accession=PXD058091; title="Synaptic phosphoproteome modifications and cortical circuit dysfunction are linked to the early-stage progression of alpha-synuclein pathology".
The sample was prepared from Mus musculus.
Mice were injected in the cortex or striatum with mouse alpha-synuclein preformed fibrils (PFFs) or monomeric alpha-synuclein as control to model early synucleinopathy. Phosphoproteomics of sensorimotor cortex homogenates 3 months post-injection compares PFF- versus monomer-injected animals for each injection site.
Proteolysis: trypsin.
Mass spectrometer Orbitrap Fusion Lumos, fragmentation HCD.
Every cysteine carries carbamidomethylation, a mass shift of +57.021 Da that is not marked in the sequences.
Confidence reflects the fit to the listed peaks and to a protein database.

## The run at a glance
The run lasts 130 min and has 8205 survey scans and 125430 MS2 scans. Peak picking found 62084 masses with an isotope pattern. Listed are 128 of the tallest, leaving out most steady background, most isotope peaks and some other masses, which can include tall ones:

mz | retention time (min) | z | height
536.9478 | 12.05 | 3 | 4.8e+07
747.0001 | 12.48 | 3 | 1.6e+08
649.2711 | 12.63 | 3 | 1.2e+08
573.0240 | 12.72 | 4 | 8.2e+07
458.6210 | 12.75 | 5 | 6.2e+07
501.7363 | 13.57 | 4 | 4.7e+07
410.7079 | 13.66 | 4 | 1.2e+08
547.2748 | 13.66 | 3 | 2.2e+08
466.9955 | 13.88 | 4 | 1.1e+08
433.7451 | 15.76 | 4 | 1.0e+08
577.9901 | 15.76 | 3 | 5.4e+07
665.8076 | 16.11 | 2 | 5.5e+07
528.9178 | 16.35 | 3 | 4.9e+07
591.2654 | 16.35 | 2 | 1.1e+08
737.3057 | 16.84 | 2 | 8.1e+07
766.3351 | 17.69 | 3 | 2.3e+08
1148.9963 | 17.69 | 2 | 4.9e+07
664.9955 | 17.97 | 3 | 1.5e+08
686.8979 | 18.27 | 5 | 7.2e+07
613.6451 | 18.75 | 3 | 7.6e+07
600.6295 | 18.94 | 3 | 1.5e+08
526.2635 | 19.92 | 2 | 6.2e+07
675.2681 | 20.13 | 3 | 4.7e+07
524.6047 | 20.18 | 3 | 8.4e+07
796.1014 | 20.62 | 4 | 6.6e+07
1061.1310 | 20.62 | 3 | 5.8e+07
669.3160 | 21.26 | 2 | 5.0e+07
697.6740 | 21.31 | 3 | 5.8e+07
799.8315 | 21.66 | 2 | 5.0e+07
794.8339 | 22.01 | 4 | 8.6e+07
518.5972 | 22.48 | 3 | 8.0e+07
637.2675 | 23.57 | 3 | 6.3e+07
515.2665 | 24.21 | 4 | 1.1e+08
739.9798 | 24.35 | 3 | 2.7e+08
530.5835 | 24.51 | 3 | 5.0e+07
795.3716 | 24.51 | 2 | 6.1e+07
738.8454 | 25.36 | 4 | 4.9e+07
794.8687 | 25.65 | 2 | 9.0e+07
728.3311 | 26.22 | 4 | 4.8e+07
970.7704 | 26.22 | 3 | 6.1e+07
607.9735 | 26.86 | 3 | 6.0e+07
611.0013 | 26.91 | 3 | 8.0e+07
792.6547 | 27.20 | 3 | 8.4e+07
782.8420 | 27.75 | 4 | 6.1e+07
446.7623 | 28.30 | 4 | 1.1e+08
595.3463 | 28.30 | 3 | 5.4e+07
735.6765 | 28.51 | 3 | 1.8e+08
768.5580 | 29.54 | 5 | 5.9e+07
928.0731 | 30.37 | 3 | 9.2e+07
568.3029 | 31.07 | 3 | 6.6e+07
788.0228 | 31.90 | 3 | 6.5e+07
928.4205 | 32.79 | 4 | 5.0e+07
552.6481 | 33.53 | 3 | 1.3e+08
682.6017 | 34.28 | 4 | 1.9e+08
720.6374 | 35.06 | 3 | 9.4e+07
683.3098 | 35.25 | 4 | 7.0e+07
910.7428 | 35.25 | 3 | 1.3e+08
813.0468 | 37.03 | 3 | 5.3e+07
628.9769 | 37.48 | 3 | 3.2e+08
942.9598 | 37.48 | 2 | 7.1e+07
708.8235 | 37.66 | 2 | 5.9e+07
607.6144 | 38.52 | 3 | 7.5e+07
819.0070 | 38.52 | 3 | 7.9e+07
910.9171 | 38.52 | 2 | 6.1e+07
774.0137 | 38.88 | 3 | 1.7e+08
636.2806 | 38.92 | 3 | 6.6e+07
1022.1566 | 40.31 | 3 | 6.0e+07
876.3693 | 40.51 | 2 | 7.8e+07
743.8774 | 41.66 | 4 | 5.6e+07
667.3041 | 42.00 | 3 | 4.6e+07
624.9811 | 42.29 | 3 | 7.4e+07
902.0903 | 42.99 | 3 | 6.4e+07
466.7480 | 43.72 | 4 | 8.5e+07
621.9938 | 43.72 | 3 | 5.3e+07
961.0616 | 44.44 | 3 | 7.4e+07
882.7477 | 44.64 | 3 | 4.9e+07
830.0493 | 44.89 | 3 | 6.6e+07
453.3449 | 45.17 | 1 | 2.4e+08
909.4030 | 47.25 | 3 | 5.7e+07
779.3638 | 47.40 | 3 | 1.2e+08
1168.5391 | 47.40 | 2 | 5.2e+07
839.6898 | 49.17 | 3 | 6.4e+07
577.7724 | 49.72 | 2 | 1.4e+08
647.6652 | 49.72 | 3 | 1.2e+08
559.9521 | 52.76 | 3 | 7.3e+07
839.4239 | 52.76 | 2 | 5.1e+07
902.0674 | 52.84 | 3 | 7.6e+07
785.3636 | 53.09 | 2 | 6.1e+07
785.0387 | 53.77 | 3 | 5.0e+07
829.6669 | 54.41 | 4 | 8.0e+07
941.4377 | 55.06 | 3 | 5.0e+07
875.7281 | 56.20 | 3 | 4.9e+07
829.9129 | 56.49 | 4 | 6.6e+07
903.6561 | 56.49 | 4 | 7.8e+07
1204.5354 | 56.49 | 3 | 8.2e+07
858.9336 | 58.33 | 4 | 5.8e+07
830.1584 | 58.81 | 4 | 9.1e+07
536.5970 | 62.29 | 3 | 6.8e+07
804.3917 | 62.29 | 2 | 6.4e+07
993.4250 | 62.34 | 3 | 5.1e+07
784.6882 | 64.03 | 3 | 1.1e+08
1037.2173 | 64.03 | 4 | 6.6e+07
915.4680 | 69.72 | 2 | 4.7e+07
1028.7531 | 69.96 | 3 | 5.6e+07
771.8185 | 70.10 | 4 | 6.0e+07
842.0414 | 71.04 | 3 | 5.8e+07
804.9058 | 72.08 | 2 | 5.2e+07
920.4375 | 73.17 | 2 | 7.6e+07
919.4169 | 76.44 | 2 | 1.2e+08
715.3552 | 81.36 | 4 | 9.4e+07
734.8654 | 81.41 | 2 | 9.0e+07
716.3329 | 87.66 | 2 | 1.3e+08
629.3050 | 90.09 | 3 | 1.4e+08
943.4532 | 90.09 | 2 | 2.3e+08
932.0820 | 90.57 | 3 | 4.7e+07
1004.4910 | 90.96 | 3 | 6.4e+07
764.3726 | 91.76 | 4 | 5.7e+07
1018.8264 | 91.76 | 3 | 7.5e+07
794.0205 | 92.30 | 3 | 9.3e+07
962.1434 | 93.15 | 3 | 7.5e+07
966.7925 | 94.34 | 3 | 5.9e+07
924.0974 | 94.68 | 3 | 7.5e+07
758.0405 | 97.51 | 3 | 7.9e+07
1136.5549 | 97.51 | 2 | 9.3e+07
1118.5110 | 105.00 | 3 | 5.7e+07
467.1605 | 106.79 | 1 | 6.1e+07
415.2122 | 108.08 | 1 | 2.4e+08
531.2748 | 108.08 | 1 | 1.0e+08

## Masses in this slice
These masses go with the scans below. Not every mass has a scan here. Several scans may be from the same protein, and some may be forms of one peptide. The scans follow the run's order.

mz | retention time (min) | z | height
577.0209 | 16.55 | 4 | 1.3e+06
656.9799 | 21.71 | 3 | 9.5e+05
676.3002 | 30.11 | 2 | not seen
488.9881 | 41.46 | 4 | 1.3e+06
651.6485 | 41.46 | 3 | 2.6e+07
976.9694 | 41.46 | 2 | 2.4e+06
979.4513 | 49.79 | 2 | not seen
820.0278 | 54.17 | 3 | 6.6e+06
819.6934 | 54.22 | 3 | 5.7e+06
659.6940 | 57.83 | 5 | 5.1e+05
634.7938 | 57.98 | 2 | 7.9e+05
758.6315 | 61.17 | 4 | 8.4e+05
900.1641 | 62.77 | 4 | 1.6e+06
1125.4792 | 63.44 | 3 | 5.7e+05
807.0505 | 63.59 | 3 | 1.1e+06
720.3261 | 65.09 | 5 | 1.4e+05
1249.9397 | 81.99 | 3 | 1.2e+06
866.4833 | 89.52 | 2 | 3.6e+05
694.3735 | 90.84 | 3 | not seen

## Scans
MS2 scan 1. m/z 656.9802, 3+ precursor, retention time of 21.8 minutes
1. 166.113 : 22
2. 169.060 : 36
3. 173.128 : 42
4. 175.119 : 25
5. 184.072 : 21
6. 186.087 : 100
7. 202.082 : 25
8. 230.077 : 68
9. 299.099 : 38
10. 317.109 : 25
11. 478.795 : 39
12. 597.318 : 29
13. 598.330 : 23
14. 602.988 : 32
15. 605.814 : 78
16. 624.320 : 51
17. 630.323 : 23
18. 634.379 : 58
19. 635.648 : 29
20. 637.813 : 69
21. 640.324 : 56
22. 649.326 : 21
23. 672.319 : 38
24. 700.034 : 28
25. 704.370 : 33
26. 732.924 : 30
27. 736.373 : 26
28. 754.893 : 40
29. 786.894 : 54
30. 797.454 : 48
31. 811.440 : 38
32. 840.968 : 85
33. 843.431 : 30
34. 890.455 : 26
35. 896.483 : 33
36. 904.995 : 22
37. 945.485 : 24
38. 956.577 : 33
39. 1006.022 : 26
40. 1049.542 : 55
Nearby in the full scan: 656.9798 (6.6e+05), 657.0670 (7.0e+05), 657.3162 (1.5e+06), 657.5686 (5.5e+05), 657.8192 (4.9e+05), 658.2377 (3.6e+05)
Matches:
#1 GQLTKS[Phospho]PLAQM[Oxidation]EEERR [good]
Protein: Septin-7 (Septin7, O55131)
Peak assignments: y2^2+ (166.113) | b2-17 (169.060) | y1 (175.119) | b2 (186.087) | y10-64^2+ (605.814) | precursor-98^3+ (624.320) | precursor-64^3+ (635.648) | y10^2+ (637.813) | y11-98^2+ (672.319) | y12-98^2+ (736.373) | y13-98^2+ (786.894) | y14-98^2+ (843.431)

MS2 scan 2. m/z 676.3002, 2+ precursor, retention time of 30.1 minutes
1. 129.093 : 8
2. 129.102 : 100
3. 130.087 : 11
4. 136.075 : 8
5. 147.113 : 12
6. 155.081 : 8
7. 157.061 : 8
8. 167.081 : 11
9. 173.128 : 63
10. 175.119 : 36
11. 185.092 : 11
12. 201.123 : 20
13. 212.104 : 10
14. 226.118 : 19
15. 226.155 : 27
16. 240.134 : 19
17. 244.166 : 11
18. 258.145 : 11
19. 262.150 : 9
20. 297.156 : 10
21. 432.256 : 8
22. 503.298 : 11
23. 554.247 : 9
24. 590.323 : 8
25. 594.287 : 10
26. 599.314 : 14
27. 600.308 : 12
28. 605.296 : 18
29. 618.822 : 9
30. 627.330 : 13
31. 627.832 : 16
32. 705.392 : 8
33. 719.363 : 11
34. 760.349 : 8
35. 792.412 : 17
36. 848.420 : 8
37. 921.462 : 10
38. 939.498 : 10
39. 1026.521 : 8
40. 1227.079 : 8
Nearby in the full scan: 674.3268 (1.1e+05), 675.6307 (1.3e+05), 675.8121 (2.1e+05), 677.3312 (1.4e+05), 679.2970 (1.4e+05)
Matches:
#1 S[Phospho]SASFSTTAVSAR [tentative]
#2 SS[Phospho]ASFSTTAVSAR [tentative]
Positional isomers that this scan does not fully resolve.
Protein: Syntaxin-binding protein 1 (Stxbp1, O08599)
Peak assignments (best match): b2-98 (157.061) | y1 (175.119) | y4 (432.256) | y5 (503.298) | y7 (705.392) | y8 (792.412) | y9-18 (921.462) | y9 (939.498) | y10 (1026.521)

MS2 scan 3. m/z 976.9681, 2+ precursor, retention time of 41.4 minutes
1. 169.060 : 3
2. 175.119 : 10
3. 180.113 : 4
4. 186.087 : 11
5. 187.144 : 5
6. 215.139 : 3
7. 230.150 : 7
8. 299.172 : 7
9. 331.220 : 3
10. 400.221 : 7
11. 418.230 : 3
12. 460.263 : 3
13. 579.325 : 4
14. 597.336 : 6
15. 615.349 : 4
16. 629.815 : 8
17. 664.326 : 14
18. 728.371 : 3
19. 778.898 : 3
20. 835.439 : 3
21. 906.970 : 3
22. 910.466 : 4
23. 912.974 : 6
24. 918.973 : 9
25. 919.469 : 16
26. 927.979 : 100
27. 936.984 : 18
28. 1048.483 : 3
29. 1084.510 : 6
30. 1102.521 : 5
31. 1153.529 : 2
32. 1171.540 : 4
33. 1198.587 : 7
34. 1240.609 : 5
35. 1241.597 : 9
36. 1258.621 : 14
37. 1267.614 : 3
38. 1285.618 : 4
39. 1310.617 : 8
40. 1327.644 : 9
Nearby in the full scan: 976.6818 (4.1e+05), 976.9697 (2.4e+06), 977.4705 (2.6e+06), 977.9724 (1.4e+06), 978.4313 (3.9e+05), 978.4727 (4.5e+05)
Compared with scan 1, this peptide measures about 16.00 Da lighter. The peaks in common include scan 1's b2 and y1. Shifted by that mass, divided by the ion's charge: that scan's y10^2+ to 629.815.
Matches:
#1 GQLTKS[Phospho]PLAQMEEERR [firm]
Protein: Septin-7 (Septin7, O55131)
Peak assignments: b2-17 (169.060) | y1 (175.119) | b2 (186.087) | LT-28 internal (187.144) | LT internal (215.139) | TK internal (230.150) | b3 (299.172) | y2 (331.220) | b4 (400.221) | y3 (460.263) | b6-98 (597.336) | y10^2+ (629.815) | y11-98^2+ (664.326) | y12-98^2+ (728.371) | y13-98^2+ (778.898) | y14-98^2+ (835.439) | precursor-98^2+ (927.979) | y8 (1048.483) | y10-18 (1240.609) | y10-17 (1241.597) | y10 (1258.621) | y11-98 (1327.644)

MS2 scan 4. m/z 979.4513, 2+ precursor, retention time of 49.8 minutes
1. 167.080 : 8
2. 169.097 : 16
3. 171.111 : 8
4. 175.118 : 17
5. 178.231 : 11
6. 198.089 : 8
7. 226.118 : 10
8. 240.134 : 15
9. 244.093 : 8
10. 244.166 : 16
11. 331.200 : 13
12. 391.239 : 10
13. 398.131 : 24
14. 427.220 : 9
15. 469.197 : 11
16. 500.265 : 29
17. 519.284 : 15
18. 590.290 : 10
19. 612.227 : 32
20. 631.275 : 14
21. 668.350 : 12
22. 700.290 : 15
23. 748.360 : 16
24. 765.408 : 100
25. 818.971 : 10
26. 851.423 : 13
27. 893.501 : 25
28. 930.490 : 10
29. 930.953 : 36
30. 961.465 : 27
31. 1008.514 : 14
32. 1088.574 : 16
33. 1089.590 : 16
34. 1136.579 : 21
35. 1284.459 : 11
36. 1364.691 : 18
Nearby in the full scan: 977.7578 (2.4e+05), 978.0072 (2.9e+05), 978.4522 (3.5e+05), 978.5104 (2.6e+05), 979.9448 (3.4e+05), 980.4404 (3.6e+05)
Matches:
#1 [Acetyl]-S[Phospho]NNGVDIQDKPPAPPMR [firm]
Protein: non-specific serine/threonine protein kinase (Pak1, G5E884)
Peak assignments: y1 (175.118) | y4 (500.265) | y6 (668.350) | y7 (765.408) | y8 (893.501) | y9 (1008.514) | y10 (1136.579) | y12 (1364.691)

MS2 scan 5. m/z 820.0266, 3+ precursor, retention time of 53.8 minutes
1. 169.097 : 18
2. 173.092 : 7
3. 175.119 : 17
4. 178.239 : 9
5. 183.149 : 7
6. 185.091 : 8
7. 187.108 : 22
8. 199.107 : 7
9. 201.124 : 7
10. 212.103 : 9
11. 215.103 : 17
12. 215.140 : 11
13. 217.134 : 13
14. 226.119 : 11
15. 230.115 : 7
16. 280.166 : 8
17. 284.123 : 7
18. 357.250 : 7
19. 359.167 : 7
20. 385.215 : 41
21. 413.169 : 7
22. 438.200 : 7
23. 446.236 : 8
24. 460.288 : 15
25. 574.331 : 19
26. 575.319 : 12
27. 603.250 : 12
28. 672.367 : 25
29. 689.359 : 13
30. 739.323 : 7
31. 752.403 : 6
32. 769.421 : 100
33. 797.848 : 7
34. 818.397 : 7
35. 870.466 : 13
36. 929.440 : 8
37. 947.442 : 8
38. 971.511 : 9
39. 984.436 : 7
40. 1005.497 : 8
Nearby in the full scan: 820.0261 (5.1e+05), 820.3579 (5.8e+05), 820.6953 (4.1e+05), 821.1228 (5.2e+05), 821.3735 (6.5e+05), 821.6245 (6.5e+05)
Matches:
#1 DVATS[Phospho]PIS[Phospho]PTENNTTPPDALTR picked at isotope +1 [tentative]
#2 DVAT[Phospho]SPIS[Phospho]PTENNTTPPDALTR picked at isotope +1 [speculative]
#3 DVAT[Phospho]S[Phospho]PISPTENNTTPPDALTR picked at isotope +1 [speculative]
#4 DVATS[Phospho]PISPT[Phospho]ENNTTPPDALTR picked at isotope +1 [speculative]
Positional isomers that this scan does not fully resolve.
Protein: non-specific serine/threonine protein kinase (Pak1, G5E884), if the peptide is right
Peak assignments (best match): AT internal (173.092) | y1 (175.119) | a2 (187.108) | PT internal (199.107) | b2 (215.103) | LT internal (215.140) | PDA internal (284.123) | y7^2+ (385.215) | y4 (460.288) | y5 (575.319) | y6 (672.367) | y7 (769.421) | y8 (870.466) | y9 (971.511)

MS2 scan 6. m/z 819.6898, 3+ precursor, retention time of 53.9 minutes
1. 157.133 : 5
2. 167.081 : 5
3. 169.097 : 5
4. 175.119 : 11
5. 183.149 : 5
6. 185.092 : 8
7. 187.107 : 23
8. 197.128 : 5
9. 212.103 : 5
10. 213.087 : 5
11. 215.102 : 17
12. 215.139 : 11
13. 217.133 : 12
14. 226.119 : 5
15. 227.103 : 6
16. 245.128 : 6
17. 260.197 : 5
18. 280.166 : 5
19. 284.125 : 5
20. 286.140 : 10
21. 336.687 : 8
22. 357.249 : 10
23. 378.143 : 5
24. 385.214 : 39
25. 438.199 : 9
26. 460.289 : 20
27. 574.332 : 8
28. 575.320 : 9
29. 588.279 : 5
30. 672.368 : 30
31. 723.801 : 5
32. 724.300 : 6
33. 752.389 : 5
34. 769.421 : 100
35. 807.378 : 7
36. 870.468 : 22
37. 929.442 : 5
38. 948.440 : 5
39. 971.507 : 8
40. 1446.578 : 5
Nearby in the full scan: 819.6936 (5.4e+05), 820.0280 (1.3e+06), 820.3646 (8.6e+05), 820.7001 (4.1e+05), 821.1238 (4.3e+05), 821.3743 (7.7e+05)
Matches:
#1 DVATS[Phospho]PIS[Phospho]PTENNTTPPDALTR [tentative]
#2 DVAT[Phospho]SPIS[Phospho]PTENNTTPPDALTR [speculative]
#3 DVAT[Phospho]S[Phospho]PISPTENNTTPPDALTR [speculative]
#4 DVATS[Phospho]PISPT[Phospho]ENNTTPPDALTR [speculative]
Positional isomers that this scan does not fully resolve.
Protein: non-specific serine/threonine protein kinase (Pak1, G5E884), if the peptide is right
Peak assignments (best match): y1 (175.119) | PD-28 internal (185.092) | a2 (187.107) | LT-18 internal (197.128) | PD internal (213.087) | b2 (215.102) | LT internal (215.139) | PDA internal (284.125) | b3 (286.140) | y6^2+ (336.687) | S[Phospho]PI internal (378.143) | y7^2+ (385.214) | y4 (460.289) | y5 (575.320) | y6 (672.368) | y7-17 (752.389) | y7 (769.421) | y8 (870.468) | y9 (971.507)

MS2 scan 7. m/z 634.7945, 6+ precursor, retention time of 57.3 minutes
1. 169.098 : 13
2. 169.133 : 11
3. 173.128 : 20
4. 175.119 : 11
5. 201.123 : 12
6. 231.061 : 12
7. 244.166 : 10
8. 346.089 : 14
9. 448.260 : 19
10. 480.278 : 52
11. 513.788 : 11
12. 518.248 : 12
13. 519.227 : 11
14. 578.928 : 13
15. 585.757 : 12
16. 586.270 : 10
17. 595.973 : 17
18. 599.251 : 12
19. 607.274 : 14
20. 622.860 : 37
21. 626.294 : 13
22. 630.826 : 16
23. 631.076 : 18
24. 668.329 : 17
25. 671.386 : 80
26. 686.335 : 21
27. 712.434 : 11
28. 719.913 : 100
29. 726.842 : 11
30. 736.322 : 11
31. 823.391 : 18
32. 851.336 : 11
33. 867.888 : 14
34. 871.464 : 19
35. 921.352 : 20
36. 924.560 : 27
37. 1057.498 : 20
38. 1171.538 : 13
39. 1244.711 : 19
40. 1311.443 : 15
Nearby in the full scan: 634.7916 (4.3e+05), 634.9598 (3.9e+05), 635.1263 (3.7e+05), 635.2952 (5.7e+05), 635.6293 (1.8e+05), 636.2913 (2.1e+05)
Matches:
#1 TVSETPAVPPVS[Phospho]EDEDDDDDATPPPVIAPRPEHTK [tentative]
#2 TVSETPAVPPVSEDEDDDDDAT[Phospho]PPPVIAPRPEHTK [speculative]
Positional isomers that this scan does not fully resolve.
Protein: non-specific serine/threonine protein kinase (Pak1, G5E884), if the peptide is right
Peak assignments (best match): PA internal (169.098) | a2 (173.128) | b2 (201.123) | DD internal (231.061) | DDD internal (346.089) | y13^3+ (480.278) | b5 (518.248) | y11^2+ (622.860) | b7-18 (668.329) | y12^2+ (671.386) | b7 (686.335) | y13^2+ (719.913) | y11 (1244.711)

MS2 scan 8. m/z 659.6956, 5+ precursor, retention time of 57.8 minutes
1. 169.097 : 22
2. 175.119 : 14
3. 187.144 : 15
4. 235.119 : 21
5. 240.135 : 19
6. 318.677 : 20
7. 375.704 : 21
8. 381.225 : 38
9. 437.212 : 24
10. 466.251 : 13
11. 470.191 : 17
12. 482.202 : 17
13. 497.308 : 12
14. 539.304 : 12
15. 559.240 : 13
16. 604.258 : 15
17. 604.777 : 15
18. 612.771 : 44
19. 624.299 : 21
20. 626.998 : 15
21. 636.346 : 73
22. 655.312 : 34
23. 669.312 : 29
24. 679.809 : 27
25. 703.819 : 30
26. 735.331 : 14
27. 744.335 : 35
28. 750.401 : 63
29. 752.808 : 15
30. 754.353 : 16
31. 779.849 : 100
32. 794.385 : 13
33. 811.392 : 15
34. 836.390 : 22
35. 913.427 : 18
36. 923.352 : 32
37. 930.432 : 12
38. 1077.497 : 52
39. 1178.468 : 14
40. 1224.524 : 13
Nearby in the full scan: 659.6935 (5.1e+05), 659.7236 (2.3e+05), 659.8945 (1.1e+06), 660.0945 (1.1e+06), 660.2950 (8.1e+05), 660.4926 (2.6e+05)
Matches:
#1 T[Phospho]PSELHNDNFSLSTIAEGSHPNDDPSAPHK [fair]
#2 TPS[Phospho]ELHNDNFSLSTIAEGSHPNDDPSAPHK [speculative]
Positional isomers that this scan does not fully resolve.
Protein: Isoform 2 of Chondroitin sulfate proteoglycan 5 (Cspg5, Q71M36-2)
Peak assignments (best match): AP internal (169.097) | HP internal (235.119) | y6^2+ (318.677) | y3 (381.225) | b11-98^2+ (612.771) | y6 (636.346) | b12-98^2+ (669.312) | y13^2+ (679.809) | y14-18^2+ (735.331) | y14^2+ (744.335) | b13-18^2+ (752.808) | y15^2+ (779.849) | y16^2+ (836.390) | y18^2+ (930.432) | y10 (1077.497) | b11-98 (1224.524)

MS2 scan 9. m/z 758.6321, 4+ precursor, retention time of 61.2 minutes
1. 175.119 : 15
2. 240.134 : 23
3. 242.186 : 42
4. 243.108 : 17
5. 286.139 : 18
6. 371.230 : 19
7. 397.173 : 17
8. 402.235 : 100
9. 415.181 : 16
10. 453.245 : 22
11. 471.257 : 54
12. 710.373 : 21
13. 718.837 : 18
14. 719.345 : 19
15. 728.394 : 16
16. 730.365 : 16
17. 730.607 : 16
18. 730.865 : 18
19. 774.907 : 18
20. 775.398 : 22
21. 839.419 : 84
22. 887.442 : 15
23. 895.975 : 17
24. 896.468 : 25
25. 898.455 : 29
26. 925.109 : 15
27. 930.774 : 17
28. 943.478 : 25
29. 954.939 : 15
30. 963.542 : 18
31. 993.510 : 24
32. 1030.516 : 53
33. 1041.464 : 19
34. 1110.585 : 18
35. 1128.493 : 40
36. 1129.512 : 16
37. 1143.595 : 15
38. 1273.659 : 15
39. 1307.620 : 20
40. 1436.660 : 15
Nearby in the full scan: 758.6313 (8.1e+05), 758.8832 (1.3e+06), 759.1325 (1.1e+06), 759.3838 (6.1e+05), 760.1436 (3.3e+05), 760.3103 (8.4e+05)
Matches:
#1 LKEGLDISHLQGQEELLSSQEKS[Phospho]PGTK [good]
Protein: Solute carrier family 12 member 2 (Slc12a2, P55012)
Peak assignments: b2 (242.186) | GLD internal (286.139) | b3 (371.230) | y4 (402.235) | EGLD internal (415.181) | y5-98 (471.257) | b13^2+ (710.373) | y7-98 (728.394) | b14^2+ (774.907) | b15^2+ (839.419) | b16-17^2+ (887.442) | b16^2+ (895.975) | y25^3+ (930.774) | y9-98 (943.478) | y17-17^2+ (954.939) | y10-98 (1030.516) | y9 (1041.464) | y10 (1128.493) | y11-98 (1143.595)

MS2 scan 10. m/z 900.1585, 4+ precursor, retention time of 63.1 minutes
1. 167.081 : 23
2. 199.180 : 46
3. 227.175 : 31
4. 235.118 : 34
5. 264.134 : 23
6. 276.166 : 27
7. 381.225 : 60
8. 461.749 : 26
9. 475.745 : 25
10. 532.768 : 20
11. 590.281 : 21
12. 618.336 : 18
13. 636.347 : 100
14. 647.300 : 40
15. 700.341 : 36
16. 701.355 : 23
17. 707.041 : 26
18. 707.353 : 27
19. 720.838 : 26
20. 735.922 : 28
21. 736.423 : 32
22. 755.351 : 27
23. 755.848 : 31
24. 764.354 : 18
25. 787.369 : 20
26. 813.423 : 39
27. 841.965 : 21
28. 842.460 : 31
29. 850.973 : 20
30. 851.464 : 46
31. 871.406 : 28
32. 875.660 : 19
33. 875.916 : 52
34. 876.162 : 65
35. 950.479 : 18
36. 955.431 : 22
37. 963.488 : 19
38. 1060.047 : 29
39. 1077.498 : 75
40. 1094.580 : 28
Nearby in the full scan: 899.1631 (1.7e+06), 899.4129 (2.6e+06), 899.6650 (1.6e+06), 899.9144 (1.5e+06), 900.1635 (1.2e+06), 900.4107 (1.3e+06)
Matches:
#1 FRT[Phospho]PSELHNDNFSLSTIAEGSHPNDDPSAPHK [tentative]
#2 FRTPS[Phospho]ELHNDNFSLSTIAEGSHPNDDPSAPHK [speculative]
Positional isomers that this scan does not fully resolve.
Protein: Isoform 2 of Chondroitin sulfate proteoglycan 5 (Cspg5, Q71M36-2)
Peak assignments (best match): y3 (381.225) | b8-98^2+ (475.745) | b9-98^2+ (532.768) | b10-98^2+ (590.281) | y6-18 (618.336) | y6 (636.347) | b11-98^2+ (647.300) | b6-98 (700.341) | b12-98^2+ (720.838) | b13-98^2+ (764.354) | b7-98 (813.423) | precursor-98^4+ (875.660) | precursor-98^4+ iso1 (875.916) | precursor-98^4+ iso2 (876.162) | b8-98 (950.479) | y10 (1077.498)

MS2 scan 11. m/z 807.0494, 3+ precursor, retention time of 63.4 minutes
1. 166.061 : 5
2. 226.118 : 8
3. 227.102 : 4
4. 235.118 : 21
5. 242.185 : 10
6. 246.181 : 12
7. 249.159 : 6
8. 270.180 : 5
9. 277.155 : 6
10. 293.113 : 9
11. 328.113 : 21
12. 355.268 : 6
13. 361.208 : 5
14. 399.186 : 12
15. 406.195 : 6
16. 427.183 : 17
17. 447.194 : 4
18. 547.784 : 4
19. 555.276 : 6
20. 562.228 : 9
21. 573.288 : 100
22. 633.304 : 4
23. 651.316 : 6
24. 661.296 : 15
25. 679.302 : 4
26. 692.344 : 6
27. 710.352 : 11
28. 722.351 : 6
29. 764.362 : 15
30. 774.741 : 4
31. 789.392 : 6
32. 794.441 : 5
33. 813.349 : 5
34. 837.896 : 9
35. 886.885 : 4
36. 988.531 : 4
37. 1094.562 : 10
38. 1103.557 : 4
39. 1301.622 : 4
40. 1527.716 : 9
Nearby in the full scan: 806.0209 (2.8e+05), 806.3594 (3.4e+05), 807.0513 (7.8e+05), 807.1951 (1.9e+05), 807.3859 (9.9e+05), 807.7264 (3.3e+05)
Matches:
#1 IKIYEFPET[Phospho]DDEEENKLVK [good]
Protein: Septin-7 (Septin7, O55131)
Peak assignments: b2 (242.185) | y2 (246.181) | b3 (355.268) | IYE internal (406.195) | y11-98^2+ (651.316) | y13-98^2+ (764.362) | b6 (794.441) | y13^2+ (813.349) | y14-98^2+ (837.896) | y14^2+ (886.885) | y8 (988.531) | y9 (1103.557) | y11-98 (1301.622) | y13-98 (1527.716)

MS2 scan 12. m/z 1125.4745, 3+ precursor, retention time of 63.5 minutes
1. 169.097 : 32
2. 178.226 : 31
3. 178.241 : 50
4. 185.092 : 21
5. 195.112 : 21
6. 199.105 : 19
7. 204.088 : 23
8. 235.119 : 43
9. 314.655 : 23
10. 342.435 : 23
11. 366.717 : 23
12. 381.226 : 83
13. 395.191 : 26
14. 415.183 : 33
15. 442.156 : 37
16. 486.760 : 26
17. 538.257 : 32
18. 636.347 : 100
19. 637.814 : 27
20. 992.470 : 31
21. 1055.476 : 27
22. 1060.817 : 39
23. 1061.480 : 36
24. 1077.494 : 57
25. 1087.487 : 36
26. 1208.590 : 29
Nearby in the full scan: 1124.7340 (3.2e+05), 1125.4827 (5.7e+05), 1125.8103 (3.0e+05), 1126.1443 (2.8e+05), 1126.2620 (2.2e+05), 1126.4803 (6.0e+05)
Matches:
#1 TPSELHNDNFS[Phospho]LSTIAEGS[Phospho]HPNDDPSAPHK [speculative]
#2 TPSELHNDNFSLS[Phospho]TIAEGS[Phospho]HPNDDPSAPHK [speculative]
#3 TPSELHNDNFS[Phospho]LS[Phospho]TIAEGSHPNDDPSAPHK [speculative]
#4 TPSELHNDNFSLST[Phospho]IAEGS[Phospho]HPNDDPSAPHK [speculative]
Positional isomers that this scan does not fully resolve.
Protein: Isoform 2 of Chondroitin sulfate proteoglycan 5 (Cspg5, Q71M36-2), if the peptide is right
Peak assignments (best match): b2 (199.105) | y3 (381.226) | b4 (415.183) | PNDD internal (442.156) | y6 (636.347) | y20-98^2+ (1061.480) | y10 (1077.494)

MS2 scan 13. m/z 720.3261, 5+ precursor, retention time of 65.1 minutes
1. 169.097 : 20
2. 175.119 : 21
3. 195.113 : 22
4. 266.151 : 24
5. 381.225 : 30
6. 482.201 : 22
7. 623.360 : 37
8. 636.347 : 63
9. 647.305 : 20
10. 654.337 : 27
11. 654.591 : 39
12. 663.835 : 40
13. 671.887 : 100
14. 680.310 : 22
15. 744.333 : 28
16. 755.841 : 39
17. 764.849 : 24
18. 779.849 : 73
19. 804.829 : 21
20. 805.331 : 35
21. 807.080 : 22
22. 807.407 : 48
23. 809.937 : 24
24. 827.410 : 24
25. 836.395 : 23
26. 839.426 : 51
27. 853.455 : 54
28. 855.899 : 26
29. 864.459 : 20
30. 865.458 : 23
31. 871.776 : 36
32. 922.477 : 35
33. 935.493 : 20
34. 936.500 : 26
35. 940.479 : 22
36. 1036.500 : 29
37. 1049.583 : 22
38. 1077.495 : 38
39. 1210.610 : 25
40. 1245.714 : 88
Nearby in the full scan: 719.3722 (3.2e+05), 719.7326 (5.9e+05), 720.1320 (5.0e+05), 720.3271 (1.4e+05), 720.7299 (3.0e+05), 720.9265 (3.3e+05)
Matches:
#1 FRT[Phospho]PSELHNDNFSLSTIAEGSHPNDDPSAPHK [tentative]
#2 FRTPS[Phospho]ELHNDNFSLSTIAEGSHPNDDPSAPHK [speculative]
Positional isomers that this scan does not fully resolve.
Protein: Isoform 2 of Chondroitin sulfate proteoglycan 5 (Cspg5, Q71M36-2), if the peptide is right
Peak assignments (best match): y3 (381.225) | y6 (636.347) | b11-98^2+ (647.305) | y14^2+ (744.333) | y15^2+ (779.849) | b13-17^2+ (804.829) | b13-17^2+ iso1 (805.331) | y16^2+ (836.395) | y10 (1077.495)

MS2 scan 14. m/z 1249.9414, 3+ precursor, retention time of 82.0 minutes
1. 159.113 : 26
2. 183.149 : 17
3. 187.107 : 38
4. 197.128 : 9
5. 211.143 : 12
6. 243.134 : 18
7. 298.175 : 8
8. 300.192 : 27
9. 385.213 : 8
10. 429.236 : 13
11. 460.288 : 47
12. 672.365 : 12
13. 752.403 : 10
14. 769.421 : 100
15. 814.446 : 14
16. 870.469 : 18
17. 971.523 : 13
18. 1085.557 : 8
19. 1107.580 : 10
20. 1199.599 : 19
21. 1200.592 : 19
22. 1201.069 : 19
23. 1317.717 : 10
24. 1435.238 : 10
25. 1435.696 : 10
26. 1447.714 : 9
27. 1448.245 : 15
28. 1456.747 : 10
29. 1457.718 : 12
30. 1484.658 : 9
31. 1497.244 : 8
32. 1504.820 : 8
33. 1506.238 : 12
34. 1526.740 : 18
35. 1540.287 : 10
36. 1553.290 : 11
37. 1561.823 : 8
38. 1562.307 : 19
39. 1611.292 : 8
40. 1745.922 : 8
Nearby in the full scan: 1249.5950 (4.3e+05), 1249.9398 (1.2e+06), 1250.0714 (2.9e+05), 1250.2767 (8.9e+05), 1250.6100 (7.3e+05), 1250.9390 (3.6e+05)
Matches:
#1 SVIEPLPVTPTRDVATS[Phospho]PIS[Phospho]PTENNTTPPDALTR picked at isotope +1 [tentative]
#2 SVIEPLPVT[Phospho]PTRDVATSPIS[Phospho]PTENNTTPPDALTR picked at isotope +1 [speculative]
#3 SVIEPLPVTPTRDVAT[Phospho]SPIS[Phospho]PTENNTTPPDALTR picked at isotope +1 [speculative]
Positional isomers that this scan does not fully resolve.
Protein: non-specific serine/threonine protein kinase (Pak1, G5E884), if the peptide is right
Peak assignments (best match): a2 (159.113) | PL-28 internal (183.149) | b2 (187.107) | PV internal (197.128) | PL internal (211.143) | IE internal (243.134) | PVT internal (298.175) | b3 (300.192) | y7^2+ (385.213) | b4 (429.236) | y4 (460.288) | y6 (672.365) | y7 (769.421) | y8 (870.469) | y9 (971.523) | y10 (1085.557) | y11 (1199.599) | y11 iso1 (1200.592) | b22-18^2+ (1201.069) | b14 (1504.820) | y14 (1526.740)

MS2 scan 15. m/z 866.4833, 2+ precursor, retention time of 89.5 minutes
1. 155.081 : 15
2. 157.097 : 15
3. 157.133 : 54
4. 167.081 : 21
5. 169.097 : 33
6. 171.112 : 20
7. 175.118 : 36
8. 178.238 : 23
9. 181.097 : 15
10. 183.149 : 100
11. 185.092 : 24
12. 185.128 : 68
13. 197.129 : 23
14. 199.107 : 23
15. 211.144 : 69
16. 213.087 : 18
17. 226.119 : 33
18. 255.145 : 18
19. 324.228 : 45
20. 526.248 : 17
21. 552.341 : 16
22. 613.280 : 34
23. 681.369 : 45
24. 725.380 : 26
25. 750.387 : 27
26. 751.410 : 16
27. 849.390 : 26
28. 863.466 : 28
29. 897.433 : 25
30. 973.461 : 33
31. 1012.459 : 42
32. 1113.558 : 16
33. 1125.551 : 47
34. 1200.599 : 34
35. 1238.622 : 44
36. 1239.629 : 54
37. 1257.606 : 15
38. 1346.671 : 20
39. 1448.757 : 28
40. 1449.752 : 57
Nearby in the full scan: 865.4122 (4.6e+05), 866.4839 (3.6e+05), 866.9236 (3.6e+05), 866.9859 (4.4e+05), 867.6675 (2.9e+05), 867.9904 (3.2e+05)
Matches:
#1 AIVPILLDANVSTYDK [firm]
Protein: Syntaxin-binding protein 1 (Stxbp1, O08599)
Peak assignments: a2 (157.133) | b2 (185.128) | PIL internal (324.228) | y4 (526.248) | PILLD internal (552.341) | y5 (613.280) | y8 (897.433) | y9 (1012.459) | y10 (1125.551) | y11 (1238.622) | y11 iso1 (1239.629) | y13 (1448.757)

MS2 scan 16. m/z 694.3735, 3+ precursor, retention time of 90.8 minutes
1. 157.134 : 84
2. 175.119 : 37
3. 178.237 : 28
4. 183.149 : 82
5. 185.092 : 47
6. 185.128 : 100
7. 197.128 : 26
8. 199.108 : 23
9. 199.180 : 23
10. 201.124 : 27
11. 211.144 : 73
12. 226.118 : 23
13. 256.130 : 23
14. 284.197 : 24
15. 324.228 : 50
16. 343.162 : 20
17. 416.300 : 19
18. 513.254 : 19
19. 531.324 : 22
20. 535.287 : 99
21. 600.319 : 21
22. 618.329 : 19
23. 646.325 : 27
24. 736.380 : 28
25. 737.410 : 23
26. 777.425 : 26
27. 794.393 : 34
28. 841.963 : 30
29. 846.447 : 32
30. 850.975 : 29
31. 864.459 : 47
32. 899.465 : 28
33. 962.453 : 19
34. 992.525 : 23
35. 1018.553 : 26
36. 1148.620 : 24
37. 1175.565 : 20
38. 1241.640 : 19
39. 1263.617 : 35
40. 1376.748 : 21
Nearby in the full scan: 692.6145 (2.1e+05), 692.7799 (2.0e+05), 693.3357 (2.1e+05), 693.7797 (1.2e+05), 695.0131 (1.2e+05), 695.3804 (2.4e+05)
Matches:
#1 AIVPILLDANVST[Phospho]YDKIR [good]
#2 AIVPILLDANVS[Phospho]TYDKIR [speculative]
Positional isomers that this scan does not fully resolve.
Protein: Syntaxin-binding protein 1 (Stxbp1, O08599)
Peak assignments (best match): a2 (157.134) | y1 (175.119) | b2 (185.128) | b3 (284.197) | PIL internal (324.228) | y3 (416.300) | y4 (531.324) | y6-98 (777.425) | y13^2+ (794.393) | y7-98 (864.459) | y15^2+ (899.465) | y10-98 (1148.620) | y9 (1175.565) | y11-98 (1263.617)

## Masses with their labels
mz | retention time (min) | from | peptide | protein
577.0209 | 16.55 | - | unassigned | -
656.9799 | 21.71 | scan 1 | GQLTKS[Phospho]PLAQM[Oxidation]EEERR | Septin7
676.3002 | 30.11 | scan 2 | S[Phospho]SASFSTTAVSAR (site uncertain) | Stxbp1
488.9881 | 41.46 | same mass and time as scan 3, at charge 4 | GQLTKS[Phospho]PLAQMEEERR | Septin7
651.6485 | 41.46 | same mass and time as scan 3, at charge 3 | GQLTKS[Phospho]PLAQMEEERR | Septin7
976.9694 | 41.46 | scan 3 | GQLTKS[Phospho]PLAQMEEERR | Septin7
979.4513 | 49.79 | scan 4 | [Acetyl]-S[Phospho]NNGVDIQDKPPAPPMR | Pak1
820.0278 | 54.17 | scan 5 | DVATS[Phospho]PIS[Phospho]PTENNTTPPDALTR picked at isotope +1 (uncertain) | Pak1, if the peptide is right
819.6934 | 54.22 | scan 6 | DVATS[Phospho]PIS[Phospho]PTENNTTPPDALTR (uncertain) | Pak1, if the peptide is right
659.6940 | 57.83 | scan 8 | T[Phospho]PSELHNDNFSLSTIAEGSHPNDDPSAPHK (site uncertain) | Cspg5
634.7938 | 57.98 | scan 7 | TVSETPAVPPVS[Phospho]EDEDDDDDATPPPVIAPRPEHTK (only a guess) | Pak1, if the peptide is right
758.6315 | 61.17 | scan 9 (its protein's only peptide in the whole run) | LKEGLDISHLQGQEELLSSQEKS[Phospho]PGTK | Slc12a2 (rests on one peptide)
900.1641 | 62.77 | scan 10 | FRT[Phospho]PSELHNDNFSLSTIAEGSHPNDDPSAPHK (site uncertain) | Cspg5
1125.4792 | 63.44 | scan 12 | TPSELHNDNFS[Phospho]LSTIAEGS[Phospho]HPNDDPSAPHK (only a guess) | Cspg5, if the peptide is right
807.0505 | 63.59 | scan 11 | IKIYEFPET[Phospho]DDEEENKLVK | Septin7
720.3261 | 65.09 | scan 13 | FRT[Phospho]PSELHNDNFSLSTIAEGSHPNDDPSAPHK (only a guess) | Cspg5, if the peptide is right
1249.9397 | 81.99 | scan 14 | SVIEPLPVTPTRDVATS[Phospho]PIS[Phospho]PTENNTTPPDALTR picked at isotope +1 (uncertain) | Pak1, if the peptide is right
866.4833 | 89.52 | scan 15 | AIVPILLDANVSTYDK | Stxbp1
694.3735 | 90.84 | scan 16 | AIVPILLDANVST[Phospho]YDKIR (site uncertain) | Stxbp1

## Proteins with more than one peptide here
- Scans 1, 3 and 11: 2 peptides of Septin-7 (Septin7, O55131). These scans cover residues 219-237 and 328-343 of its 436 residues.
- Scans 2, 15 and 16: 3 peptides of Syntaxin-binding protein 1 (Stxbp1, O08599). These scans cover residues 389-406 and 506-518 of its 594 residues.
- Scans 8 and 10: 2 peptides of Isoform 2 of Chondroitin sulfate proteoglycan 5 (Cspg5, Q71M36-2). These scans cover residues 463-494 of its 539 residues. Scans 12 and 13 may belong here too.